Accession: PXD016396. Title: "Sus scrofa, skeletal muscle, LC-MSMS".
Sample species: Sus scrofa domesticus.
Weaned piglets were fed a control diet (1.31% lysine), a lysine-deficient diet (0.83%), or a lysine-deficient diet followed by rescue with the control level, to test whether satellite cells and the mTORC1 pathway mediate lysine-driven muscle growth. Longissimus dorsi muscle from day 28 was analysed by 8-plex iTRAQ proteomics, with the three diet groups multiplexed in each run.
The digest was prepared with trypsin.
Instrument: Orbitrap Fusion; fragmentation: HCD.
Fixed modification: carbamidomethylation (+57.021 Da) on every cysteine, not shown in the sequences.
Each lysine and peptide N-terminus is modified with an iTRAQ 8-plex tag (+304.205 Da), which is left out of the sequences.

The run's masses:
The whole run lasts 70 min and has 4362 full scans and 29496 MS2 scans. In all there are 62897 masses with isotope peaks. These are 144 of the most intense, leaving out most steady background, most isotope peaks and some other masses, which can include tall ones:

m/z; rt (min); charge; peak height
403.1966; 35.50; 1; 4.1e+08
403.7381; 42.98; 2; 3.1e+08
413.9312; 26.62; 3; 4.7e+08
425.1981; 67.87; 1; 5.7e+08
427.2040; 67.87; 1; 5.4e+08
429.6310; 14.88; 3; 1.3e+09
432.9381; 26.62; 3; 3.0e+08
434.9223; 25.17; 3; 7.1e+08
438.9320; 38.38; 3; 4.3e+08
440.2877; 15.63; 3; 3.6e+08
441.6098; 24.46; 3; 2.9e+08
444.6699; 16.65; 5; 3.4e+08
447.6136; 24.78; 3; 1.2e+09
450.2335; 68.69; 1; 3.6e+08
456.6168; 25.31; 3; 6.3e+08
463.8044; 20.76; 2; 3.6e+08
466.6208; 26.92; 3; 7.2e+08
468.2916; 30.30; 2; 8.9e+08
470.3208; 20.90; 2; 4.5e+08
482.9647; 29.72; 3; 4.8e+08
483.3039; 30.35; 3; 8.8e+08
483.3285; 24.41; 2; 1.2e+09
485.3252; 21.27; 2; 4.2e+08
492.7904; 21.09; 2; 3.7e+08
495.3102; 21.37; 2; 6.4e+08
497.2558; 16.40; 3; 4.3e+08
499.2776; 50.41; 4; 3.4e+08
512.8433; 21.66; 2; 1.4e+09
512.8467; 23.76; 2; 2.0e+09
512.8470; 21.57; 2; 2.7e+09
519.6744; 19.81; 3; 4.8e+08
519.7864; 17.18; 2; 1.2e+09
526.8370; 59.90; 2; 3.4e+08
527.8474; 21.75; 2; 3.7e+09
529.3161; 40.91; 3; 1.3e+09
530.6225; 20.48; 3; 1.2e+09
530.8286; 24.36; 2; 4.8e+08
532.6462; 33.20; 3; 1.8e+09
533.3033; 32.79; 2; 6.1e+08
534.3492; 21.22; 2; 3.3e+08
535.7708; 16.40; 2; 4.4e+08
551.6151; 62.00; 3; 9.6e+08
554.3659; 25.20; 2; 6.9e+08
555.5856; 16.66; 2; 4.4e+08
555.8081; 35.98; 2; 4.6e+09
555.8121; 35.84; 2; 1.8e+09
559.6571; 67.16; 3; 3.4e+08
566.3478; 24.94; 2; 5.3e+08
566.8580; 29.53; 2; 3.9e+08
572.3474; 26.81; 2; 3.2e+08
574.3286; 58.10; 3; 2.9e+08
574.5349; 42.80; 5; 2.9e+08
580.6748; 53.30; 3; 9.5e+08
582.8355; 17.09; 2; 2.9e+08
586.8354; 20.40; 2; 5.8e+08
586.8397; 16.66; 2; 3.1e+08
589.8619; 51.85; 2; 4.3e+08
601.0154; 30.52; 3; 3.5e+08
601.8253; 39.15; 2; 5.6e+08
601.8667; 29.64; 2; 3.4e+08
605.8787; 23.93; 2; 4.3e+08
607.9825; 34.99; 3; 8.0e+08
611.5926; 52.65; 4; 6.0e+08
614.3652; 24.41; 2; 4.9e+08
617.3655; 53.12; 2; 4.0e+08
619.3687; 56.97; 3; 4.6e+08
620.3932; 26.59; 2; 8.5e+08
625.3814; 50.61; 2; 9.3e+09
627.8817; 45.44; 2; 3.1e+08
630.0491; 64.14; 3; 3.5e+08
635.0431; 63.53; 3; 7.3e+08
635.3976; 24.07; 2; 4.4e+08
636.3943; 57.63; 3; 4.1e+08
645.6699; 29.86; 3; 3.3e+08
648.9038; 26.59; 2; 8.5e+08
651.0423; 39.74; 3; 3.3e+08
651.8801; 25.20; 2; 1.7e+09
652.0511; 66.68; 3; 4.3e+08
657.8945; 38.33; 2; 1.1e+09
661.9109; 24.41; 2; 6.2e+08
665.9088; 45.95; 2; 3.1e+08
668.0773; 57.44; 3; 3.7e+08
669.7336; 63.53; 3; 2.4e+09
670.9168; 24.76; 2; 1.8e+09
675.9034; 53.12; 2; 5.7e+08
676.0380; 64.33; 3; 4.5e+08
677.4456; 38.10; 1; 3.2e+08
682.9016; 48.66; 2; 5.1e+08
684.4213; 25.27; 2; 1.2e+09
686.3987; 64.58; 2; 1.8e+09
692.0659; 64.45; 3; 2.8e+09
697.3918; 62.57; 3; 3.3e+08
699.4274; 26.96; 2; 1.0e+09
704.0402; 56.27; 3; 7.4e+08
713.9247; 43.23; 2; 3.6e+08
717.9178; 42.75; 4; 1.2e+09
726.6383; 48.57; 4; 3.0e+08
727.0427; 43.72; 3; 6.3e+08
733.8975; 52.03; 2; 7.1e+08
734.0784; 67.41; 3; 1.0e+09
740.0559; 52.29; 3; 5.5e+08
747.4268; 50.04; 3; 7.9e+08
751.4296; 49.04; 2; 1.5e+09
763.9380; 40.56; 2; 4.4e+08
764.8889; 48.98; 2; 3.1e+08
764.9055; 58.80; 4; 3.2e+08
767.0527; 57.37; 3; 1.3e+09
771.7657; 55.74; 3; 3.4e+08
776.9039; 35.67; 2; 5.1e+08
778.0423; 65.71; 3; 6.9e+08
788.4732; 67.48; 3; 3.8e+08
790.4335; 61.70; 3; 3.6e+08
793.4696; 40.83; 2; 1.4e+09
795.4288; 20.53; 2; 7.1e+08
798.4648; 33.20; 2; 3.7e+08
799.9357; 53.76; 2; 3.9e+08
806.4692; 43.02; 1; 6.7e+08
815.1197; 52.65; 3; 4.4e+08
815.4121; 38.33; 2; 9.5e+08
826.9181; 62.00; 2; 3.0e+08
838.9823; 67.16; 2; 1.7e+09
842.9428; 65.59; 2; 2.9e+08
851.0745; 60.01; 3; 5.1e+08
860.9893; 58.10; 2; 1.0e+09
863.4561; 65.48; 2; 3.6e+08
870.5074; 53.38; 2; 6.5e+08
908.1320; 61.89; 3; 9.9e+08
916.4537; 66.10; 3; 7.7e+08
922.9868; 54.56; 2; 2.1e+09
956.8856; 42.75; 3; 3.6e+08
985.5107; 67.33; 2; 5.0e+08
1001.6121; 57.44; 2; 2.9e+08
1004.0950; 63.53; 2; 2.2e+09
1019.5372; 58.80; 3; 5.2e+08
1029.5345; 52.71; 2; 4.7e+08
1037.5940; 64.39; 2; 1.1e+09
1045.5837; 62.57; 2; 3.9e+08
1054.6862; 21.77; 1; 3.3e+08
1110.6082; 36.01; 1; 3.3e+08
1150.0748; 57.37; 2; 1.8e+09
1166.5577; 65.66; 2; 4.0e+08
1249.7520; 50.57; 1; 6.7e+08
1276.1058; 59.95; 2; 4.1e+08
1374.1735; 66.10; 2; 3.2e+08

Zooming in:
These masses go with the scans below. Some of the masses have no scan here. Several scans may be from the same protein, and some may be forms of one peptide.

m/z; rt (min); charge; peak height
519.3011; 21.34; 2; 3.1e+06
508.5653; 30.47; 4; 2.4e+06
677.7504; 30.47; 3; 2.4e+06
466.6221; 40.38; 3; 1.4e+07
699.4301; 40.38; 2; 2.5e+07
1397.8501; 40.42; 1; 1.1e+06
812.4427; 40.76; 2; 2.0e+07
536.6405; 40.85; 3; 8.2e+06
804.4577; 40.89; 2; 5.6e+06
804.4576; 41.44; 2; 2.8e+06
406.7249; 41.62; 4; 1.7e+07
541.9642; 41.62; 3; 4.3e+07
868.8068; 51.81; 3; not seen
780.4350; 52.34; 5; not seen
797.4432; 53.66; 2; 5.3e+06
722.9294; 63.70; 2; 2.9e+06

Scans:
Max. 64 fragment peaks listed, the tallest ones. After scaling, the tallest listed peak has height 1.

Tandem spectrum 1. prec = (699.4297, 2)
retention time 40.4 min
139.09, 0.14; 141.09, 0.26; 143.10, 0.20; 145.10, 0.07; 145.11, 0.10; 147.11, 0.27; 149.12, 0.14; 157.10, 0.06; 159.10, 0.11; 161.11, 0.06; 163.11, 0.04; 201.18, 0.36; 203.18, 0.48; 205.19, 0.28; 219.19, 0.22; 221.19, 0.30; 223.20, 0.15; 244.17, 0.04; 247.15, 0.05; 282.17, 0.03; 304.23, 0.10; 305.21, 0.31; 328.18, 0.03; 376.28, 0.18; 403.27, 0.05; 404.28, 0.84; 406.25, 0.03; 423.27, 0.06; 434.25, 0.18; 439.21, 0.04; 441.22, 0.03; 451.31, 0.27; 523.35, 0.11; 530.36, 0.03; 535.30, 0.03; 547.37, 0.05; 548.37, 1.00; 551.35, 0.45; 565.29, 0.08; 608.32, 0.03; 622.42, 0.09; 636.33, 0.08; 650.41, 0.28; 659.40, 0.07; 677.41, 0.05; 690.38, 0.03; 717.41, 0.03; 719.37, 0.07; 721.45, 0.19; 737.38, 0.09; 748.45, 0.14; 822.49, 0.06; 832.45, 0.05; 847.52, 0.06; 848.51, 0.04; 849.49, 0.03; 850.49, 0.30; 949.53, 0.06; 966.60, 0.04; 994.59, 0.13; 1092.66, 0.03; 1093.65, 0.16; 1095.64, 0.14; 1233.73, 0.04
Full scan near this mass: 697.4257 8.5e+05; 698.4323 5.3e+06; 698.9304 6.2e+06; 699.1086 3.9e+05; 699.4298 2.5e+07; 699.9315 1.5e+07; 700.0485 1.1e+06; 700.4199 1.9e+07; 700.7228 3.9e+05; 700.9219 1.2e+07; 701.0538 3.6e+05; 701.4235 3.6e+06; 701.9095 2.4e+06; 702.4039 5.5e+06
Leading candidate: VFVAEPK
Confidence: 99%
Fragment annotation:
y1 451.31
y2 548.37
y3 677.41
y4 748.45
y5 847.52
y6 994.59
b1 404.28
b2 551.35
b3 650.41
b4 721.45
b5 850.49
y2-H2O 530.36
y3-H2O 659.40
a1 376.28
a2 523.35
a3 622.42
a5 822.49

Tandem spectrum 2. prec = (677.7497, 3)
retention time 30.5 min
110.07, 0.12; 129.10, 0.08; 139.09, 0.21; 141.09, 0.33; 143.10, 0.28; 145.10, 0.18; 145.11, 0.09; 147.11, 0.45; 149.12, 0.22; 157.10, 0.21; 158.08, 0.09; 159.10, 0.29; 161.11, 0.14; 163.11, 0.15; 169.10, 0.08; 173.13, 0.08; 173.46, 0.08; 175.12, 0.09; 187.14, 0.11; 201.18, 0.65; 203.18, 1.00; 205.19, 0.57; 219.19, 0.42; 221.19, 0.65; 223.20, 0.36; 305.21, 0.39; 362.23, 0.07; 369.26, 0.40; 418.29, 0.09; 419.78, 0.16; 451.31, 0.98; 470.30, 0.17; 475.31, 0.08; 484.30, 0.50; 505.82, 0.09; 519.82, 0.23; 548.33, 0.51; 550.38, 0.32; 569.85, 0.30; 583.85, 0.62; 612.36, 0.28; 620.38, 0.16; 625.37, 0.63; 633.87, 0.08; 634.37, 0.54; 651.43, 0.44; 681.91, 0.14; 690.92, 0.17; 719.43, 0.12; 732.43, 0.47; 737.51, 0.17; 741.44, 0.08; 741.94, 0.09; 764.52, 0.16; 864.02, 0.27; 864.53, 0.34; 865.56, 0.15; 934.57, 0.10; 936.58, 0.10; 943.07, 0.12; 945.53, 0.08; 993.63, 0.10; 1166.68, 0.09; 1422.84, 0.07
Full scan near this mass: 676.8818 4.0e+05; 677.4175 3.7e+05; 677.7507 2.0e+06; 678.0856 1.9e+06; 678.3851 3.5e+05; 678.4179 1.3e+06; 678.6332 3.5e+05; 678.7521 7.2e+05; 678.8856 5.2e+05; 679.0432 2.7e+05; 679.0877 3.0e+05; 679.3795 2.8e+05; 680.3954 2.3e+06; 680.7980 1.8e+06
Leading candidate: KTEAGATLTVK
Confidence: 99%
Fragment annotation:
y1 451.31
y2 550.38
y3 651.43
y4 764.52
y5 865.56
y6 936.58
y7 993.63
b1 737.51
b1^2 369.26
b2^2 419.78
b3^2 484.30
b4^2 519.82
b5^2 548.33
b6 1166.68
b6^2 583.85
b7^2 634.37
b8^2 690.92
b9^2 741.44
b7-H2O^2 625.37
b8-H2O^2 681.91
b9-H2O^2 732.43
b9^2 M+1 741.94

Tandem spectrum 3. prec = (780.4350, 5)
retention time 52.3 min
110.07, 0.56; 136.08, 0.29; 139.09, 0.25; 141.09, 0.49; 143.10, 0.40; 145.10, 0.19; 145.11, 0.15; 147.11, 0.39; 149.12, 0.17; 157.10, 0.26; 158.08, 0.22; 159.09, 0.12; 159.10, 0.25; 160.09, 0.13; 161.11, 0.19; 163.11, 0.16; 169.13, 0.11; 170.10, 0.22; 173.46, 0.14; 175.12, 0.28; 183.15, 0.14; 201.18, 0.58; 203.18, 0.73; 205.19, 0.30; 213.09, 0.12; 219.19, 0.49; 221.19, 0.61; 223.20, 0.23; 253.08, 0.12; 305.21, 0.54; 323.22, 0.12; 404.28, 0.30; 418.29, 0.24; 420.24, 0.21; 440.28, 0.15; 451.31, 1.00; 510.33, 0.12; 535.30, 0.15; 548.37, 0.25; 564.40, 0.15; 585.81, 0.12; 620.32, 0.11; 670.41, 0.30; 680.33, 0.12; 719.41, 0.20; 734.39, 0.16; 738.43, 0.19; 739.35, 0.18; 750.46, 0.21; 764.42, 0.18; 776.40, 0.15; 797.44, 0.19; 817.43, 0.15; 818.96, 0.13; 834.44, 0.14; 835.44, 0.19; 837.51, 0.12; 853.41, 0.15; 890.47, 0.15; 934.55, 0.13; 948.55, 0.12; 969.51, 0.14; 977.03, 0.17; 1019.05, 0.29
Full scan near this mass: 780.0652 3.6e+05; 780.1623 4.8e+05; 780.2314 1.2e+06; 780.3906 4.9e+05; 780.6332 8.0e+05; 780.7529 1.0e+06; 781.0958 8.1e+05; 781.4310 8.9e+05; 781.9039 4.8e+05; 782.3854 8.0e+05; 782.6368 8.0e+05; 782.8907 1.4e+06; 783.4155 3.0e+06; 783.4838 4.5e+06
Leading candidate: TEAGATLTVKEDQVFPM[Oxidation]NPPKFDK with an M+2 precursor
Confidence: 55%
Alternative assignments: TEAGATLTVKEDQVFP[Oxidation]MNPPKFDK with an M+2 precursor (confidence 10%); anything else (confidence 35%)
Positional isomers that this scan does not fully resolve.
Fragment annotation (first sequence):
y1 451.31
y6^2 670.41
b2 535.30
b5 734.39
b6 835.44
b13^2 977.03
b6-H2O 817.43

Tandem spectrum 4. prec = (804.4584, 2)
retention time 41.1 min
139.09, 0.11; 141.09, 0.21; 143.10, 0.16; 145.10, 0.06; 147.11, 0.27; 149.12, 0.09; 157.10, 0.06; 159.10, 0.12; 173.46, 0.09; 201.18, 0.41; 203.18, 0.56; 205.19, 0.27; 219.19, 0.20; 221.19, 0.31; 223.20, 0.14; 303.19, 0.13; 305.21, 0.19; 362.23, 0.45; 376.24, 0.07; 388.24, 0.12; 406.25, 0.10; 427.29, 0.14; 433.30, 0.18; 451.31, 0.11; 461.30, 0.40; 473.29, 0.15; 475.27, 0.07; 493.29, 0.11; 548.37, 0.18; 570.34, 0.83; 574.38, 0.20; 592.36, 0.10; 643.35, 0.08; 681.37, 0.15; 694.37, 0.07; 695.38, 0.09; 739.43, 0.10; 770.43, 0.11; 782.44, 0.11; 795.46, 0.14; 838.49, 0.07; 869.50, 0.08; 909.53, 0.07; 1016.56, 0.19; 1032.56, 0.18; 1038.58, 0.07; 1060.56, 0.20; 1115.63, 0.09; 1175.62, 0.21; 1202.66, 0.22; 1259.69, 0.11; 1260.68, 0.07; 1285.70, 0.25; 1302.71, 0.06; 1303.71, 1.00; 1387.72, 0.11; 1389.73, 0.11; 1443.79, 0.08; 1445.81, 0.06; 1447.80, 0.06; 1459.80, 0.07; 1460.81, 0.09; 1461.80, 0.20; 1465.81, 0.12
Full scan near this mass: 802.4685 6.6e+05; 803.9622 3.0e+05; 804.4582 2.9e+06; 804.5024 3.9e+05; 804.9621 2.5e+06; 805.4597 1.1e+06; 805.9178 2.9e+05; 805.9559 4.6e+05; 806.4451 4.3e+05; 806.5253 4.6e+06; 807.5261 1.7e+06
Relative to scan 1, the neutral mass is about 210.06 Da heavier. The peaks in common include scan 1's y1 and y2. Shifted by that mass: that scan's b5 to 1060.56 (b7 here).
Leading candidate: TSVFVAEPK with a sodium ion in place of a proton (+21.982 Da); the site is not settled
Confidence: 90%
Fragment annotation:
y1 451.31
y2 548.37
y4 770.43
y5 869.50
y6 1016.56
y7 1115.63
y8 1202.66
b1 406.25
b2 493.29
b3 592.36
b4 739.43
b5 838.49
b6 909.53
b7 1060.56
y1-H2O 433.30
a7 1032.56
precursor-H2O^2 795.46

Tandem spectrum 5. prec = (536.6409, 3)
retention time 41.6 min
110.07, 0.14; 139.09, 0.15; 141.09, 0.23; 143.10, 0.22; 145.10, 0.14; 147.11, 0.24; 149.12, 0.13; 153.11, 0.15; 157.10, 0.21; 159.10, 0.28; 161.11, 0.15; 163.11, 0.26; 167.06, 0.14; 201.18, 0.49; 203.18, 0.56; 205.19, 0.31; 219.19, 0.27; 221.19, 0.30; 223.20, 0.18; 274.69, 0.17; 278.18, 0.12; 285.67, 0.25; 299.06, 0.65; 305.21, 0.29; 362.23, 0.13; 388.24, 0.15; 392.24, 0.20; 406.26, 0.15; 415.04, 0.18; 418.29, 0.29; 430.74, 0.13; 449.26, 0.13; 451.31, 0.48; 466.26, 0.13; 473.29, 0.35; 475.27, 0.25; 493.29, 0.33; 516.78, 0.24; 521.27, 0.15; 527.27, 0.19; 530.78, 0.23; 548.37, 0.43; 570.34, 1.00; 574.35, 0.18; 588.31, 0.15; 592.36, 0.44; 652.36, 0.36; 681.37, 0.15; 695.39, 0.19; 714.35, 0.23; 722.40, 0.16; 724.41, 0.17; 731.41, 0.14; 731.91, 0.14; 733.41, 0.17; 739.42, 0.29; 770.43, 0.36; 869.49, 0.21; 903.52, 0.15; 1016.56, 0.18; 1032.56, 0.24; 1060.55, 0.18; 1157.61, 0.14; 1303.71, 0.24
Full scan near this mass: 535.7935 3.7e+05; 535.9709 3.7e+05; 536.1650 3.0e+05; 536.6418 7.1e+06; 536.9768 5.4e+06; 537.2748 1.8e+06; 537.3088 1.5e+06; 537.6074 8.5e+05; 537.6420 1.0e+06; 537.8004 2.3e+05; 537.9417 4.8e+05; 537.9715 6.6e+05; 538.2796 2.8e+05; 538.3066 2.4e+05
Same neutral mass as scan 4, in a different charge state. Shared peaks include scan 4's b3, b4, b7, y1, y2, y4, y5 and y6.
Leading candidate: TSVFVAEPK, carrying a sodium ion in place of a proton (+21.982 Da) at an undetermined site
Confidence: 90%
Fragment annotation:
y1 451.31
y2 548.37
y2^2 274.69
y4 770.43
y5 869.49
y6 1016.56
b1 406.26
b2 493.29
b3 592.36
b4 739.42
b7 1060.55
b8 1157.61
y3-H2O 681.37
b2-H2O 475.27
b3-H2O 574.35
a7 1032.56

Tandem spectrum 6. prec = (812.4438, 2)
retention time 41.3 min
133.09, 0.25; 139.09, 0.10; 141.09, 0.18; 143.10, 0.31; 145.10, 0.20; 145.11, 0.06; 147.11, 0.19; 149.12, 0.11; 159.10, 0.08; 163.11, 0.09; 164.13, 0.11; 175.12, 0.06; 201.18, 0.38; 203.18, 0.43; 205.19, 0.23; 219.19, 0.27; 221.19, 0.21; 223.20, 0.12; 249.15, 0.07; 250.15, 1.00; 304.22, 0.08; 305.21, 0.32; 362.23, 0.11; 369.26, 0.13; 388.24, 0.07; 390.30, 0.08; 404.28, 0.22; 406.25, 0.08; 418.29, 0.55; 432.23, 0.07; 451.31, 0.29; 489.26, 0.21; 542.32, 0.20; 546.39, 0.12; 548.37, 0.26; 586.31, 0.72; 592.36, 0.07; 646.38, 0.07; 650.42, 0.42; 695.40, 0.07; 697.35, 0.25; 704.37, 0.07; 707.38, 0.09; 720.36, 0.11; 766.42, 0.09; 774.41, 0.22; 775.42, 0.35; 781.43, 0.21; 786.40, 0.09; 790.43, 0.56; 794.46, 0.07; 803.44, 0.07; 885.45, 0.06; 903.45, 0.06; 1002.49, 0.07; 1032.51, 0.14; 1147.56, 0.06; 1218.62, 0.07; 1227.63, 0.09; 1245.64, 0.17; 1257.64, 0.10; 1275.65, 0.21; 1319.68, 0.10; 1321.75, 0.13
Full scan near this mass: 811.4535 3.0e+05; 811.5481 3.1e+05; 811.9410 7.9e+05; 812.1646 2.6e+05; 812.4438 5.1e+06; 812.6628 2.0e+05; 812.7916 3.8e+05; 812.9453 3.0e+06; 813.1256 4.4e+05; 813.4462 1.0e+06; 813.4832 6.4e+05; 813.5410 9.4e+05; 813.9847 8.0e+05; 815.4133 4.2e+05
Leading candidate: TSVFVAEPK with a calcium ion in place of two protons (+37.947 Da); the site is not settled
Confidence: 40%
Alternative assignments: anything else (confidence 60%)
Fragment annotation:
y1 451.31
y2 548.37
y4 786.40
y5 885.45
y6 1032.51
y8 1218.62
b1 406.25
b3 592.36
y3-H2O 697.35
precursor-H2O^2 803.44
intact tag 305.21

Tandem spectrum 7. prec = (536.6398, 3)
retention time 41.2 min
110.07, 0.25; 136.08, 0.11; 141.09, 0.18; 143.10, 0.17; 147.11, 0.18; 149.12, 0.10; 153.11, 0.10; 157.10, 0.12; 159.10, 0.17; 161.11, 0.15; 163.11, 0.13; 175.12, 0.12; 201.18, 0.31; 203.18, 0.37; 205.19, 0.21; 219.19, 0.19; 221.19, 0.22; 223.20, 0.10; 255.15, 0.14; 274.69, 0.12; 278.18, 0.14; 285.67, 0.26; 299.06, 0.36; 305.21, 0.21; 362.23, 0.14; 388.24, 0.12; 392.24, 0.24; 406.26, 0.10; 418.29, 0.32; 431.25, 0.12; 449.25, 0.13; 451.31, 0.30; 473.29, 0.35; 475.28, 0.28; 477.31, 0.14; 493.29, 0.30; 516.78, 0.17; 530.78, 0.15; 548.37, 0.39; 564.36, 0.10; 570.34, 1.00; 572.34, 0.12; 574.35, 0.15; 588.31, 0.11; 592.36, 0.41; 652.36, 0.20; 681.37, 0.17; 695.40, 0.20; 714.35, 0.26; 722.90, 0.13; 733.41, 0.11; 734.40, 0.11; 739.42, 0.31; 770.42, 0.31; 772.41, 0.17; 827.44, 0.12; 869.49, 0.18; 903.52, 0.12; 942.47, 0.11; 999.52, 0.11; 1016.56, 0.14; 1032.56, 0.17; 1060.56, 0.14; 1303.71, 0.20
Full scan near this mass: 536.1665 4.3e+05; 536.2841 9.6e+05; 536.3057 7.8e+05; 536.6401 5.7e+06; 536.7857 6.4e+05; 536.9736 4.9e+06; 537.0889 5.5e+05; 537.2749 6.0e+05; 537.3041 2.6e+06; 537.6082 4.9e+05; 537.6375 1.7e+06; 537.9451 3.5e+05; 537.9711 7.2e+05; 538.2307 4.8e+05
Same precursor as scan 5 and at about the same time. Recurring here: scan 5's b4, b7, y1, y2, y2^2, y4, y5 and y6.
Leading candidate: TSVFVAEPK plus a sodium ion in place of a proton (+21.982 Da), site not determined
Confidence: 90%
Fragment annotation:
y1 451.31
y2 548.37
y2^2 274.69
y4 770.42
y5 869.49
y6 1016.56
b1 406.26
b2 493.29
b3 592.36
b4 739.42
b7 1060.56
b2-H2O 475.28
b3-H2O 574.35
a3 564.36
a7 1032.56
intact tag 305.21

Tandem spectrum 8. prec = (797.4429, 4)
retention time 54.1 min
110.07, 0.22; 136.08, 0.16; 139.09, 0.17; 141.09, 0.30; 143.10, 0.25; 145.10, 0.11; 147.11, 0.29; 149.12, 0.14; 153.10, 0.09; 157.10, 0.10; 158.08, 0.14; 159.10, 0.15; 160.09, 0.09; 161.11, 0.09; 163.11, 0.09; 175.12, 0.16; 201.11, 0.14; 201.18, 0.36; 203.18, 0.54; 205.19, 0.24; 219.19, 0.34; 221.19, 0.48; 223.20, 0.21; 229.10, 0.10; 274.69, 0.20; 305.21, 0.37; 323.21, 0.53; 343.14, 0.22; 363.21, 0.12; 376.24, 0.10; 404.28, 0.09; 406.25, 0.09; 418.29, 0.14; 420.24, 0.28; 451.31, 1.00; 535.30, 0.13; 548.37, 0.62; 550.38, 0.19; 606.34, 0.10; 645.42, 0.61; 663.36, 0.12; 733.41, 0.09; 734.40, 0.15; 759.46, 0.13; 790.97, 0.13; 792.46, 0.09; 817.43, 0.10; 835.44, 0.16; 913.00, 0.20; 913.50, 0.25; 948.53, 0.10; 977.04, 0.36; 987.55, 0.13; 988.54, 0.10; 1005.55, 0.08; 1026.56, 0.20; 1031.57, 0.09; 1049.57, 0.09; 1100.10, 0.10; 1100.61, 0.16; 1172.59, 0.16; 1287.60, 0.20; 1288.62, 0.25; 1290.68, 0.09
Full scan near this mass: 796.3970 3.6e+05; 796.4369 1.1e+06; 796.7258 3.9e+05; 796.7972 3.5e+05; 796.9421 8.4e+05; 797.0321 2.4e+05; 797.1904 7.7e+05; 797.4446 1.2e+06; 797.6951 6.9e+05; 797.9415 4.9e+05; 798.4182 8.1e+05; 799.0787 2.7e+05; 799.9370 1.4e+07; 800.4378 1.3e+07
Leading candidate: TEAGATLTVKEDQVFPMNPPK with an M+1 precursor
Confidence: 99%
Fragment annotation:
y1 451.31
y2 548.37
y2^2 274.69
y3 645.42
y3^2 323.21
y4 759.46
y6 987.55
b1 406.25
b2 535.30
b3 606.34
b4 663.36
b5 734.40
b6 835.44
b7 948.53
b8 1049.57
b10^2 790.97
b12^2 913.00
b13^2 977.04
b14^2 1026.56
b15^2 1100.10
b6-H2O 817.43
b8-H2O 1031.57
int(PM-CO) 201.11
int(PM) 229.10
int(PMN) 343.14
intact tag 305.21
b12^2 M+1 913.50
b15^2 M+1 1100.61

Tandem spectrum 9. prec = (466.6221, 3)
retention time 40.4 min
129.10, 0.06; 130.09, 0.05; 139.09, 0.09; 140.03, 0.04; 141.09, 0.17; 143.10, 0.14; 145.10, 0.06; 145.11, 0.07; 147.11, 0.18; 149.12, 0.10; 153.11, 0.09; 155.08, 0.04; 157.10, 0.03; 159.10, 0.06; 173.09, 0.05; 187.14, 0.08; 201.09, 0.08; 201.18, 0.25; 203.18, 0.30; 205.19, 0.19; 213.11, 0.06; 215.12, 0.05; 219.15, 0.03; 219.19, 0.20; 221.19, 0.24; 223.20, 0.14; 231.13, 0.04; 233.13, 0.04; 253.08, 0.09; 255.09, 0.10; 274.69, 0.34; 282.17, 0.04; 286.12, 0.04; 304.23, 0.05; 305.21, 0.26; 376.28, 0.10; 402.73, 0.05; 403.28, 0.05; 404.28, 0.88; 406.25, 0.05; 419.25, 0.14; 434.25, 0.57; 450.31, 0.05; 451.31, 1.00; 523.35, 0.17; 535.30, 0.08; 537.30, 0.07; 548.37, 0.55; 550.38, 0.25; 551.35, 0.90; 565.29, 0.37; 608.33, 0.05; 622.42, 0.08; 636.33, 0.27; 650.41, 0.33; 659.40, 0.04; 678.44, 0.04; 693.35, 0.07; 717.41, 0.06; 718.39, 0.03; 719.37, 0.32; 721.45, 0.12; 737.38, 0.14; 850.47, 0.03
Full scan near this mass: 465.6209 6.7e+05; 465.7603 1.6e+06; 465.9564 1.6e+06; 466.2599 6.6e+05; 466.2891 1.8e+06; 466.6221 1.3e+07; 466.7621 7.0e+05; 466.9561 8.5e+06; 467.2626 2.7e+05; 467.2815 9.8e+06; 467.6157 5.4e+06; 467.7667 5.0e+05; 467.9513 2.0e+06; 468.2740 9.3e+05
Same neutral mass as scan 1, in a different charge state and at about the same time. Recurring here: scan 1's b1, b2, b3, b4, y1 and y2.
Leading candidate: VFVAEPK
Confidence: 98%
Fragment annotation:
y1 451.31
y2 548.37
y2^2 274.69
b1 404.28
b2 551.35
b3 650.41
b4 721.45
y3-H2O 659.40
a1 376.28
a2 523.35
a3 622.42
int(AE-CO) 173.09
int(AE) 201.09
intact tag 305.21

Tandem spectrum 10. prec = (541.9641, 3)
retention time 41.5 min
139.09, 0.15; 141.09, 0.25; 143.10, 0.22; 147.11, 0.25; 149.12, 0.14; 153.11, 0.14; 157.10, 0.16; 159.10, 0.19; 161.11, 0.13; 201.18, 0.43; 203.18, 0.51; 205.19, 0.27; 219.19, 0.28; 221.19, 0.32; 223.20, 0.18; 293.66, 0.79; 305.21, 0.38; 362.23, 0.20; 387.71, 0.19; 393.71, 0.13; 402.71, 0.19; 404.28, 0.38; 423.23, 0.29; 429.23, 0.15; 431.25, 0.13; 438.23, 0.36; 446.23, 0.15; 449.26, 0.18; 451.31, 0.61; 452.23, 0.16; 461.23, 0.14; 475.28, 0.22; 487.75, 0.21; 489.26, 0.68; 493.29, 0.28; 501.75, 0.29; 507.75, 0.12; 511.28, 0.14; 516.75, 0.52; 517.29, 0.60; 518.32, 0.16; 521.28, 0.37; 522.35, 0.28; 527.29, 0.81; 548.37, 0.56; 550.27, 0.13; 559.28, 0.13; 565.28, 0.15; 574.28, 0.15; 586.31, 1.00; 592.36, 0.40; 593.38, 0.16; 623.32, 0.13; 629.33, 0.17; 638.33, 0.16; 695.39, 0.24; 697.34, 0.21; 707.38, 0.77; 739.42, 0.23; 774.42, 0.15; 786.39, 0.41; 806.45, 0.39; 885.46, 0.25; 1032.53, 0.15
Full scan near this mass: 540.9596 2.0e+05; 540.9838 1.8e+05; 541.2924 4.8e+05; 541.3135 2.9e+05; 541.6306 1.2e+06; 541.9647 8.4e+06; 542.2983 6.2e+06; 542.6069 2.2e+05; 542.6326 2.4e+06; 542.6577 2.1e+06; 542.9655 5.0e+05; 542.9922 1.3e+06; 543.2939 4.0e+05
Compared with scan 4, this peptide measures about 15.97 Da heavier. Recurring here: scan 4's b2, b3, b4, y1 and y2. Shifted by that mass: scan 4's y4 to 786.39, y5 to 885.46, y6 to 1032.53.
Leading candidate: TSVFVAEPK, carrying a calcium ion in place of two protons (+37.947 Da) at an undetermined site
Confidence: 90%
Fragment annotation:
y1 451.31
y2 548.37
y4 786.39
y4^2 393.71
y5 885.46
y6 1032.53
b2 493.29
b3 592.36
b4 739.42
y3-H2O 697.34
b2-H2O 475.28

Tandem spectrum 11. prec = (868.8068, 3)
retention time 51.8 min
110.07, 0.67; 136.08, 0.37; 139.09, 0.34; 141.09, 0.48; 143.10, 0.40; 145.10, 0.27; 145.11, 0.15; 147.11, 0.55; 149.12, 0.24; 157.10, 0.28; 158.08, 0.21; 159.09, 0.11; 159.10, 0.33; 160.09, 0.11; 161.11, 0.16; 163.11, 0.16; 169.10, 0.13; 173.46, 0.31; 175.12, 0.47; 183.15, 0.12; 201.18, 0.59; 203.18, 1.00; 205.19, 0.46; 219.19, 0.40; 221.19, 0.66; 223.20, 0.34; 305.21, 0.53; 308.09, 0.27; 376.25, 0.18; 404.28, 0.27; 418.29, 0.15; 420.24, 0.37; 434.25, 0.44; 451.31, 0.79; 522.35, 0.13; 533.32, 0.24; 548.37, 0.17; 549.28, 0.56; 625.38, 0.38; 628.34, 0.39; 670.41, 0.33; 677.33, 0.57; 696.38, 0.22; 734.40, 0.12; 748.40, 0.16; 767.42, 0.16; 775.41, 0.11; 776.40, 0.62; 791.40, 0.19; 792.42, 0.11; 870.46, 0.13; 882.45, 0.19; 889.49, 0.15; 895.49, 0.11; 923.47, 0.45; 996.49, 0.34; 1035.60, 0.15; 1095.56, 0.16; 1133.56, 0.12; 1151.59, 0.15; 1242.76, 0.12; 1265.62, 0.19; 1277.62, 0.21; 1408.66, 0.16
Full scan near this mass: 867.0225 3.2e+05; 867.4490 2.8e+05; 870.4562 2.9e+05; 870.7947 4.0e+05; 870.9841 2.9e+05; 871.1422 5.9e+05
Leading candidate: EDQVFPMNPPKFDK
Confidence: 99%
Fragment annotation:
y1 451.31
y5 1242.76
y6^2 670.41
b1 434.25
b2 549.28
b3 677.33
b4 776.40
b5 923.47
b7 1151.59
b8 1265.62
y3-NH3 696.38
b7-H2O 1133.56

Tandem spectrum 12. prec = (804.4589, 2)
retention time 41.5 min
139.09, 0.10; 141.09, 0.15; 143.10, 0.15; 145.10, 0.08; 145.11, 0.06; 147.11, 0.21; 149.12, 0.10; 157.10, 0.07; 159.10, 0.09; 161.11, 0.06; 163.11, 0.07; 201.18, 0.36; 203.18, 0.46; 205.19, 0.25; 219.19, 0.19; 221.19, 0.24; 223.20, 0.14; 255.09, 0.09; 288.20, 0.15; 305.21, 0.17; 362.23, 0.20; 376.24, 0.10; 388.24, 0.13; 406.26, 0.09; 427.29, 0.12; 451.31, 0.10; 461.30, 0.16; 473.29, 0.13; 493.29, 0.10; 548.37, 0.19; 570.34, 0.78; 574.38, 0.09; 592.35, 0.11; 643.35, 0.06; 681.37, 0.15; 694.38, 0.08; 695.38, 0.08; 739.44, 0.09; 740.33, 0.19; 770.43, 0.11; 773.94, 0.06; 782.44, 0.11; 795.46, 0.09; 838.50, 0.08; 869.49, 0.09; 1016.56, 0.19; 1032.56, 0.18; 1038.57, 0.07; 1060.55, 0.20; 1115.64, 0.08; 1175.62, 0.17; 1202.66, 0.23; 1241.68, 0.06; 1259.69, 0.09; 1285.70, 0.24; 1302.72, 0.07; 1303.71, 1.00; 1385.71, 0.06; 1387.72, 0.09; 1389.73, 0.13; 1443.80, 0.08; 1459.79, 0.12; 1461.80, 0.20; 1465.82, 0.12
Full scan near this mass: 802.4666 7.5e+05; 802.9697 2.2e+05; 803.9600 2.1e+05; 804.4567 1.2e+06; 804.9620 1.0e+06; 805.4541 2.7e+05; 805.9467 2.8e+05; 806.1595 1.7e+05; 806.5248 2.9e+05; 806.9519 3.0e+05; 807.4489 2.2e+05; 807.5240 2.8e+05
Same precursor as scan 4 and at about the same time. Shared peaks include scan 4's b7, y1, y2, y4, y5, y6, y7 and y8.
Leading candidate: TSVFVAEPK + a sodium ion in place of a proton (+21.982 Da) (site open)
Confidence: 90%
Fragment annotation:
y1 451.31
y2 548.37
y4 770.43
y5 869.49
y6 1016.56
y7 1115.64
y8 1202.66
b1 406.26
b2 493.29
b3 592.35
b5 838.50
b7 1060.55
y3-H2O 681.37
a7 1032.56
precursor-H2O^2 795.46

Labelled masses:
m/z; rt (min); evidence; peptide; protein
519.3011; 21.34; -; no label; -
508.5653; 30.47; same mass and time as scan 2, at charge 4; KTEAGATLTVK; MYH1 (or a close relative)
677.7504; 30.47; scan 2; KTEAGATLTVK; MYH1 (or a close relative)
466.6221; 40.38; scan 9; VFVAEPK; MYH1 (or a close relative)
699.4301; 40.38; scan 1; VFVAEPK; MYH1 (or a close relative)
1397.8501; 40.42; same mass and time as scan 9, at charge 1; VFVAEPK; MYH1 (or a close relative)
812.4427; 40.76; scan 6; TSVFVAEPK plus a calcium ion in place of two protons (+37.947 Da), site not determined (only a guess); MYH1 (or a close relative), if the peptide is right
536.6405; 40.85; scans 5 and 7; TSVFVAEPK + a sodium ion in place of a proton (+21.982 Da) (site open); MYH1 (or a close relative)
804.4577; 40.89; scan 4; TSVFVAEPK plus a sodium ion in place of a proton (+21.982 Da), site not determined; MYH1 (or a close relative)
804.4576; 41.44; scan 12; TSVFVAEPK plus a sodium ion in place of a proton (+21.982 Da), site not determined; MYH1 (or a close relative)
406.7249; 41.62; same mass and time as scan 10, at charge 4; TSVFVAEPK plus a calcium ion in place of two protons (+37.947 Da), site not determined; MYH1 (or a close relative)
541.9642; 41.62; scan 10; TSVFVAEPK + a calcium ion in place of two protons (+37.947 Da) (site open); MYH1 (or a close relative)
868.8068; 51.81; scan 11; EDQVFPMNPPKFDK; MYH1 (or a close relative)
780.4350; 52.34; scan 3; TEAGATLTVKEDQVFPM[Oxidation]NPPKFDK with an M+2 precursor (uncertain); MYH1 (or a close relative), if the peptide is right
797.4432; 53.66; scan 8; TEAGATLTVKEDQVFPMNPPK with an M+1 precursor; MYH1 (or a close relative)
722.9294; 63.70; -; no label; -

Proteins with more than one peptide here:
- Scans 1, 2, 4, 5, 7, 8, 9, 10, 11 and 12: 5 peptides of Myosin-1 (MYH1, Q9TV61). These scans cover residues 36-44 and 63-87 of its 1939 residues. Each could also come from a close relative. Scans 3 and 6 may belong here too.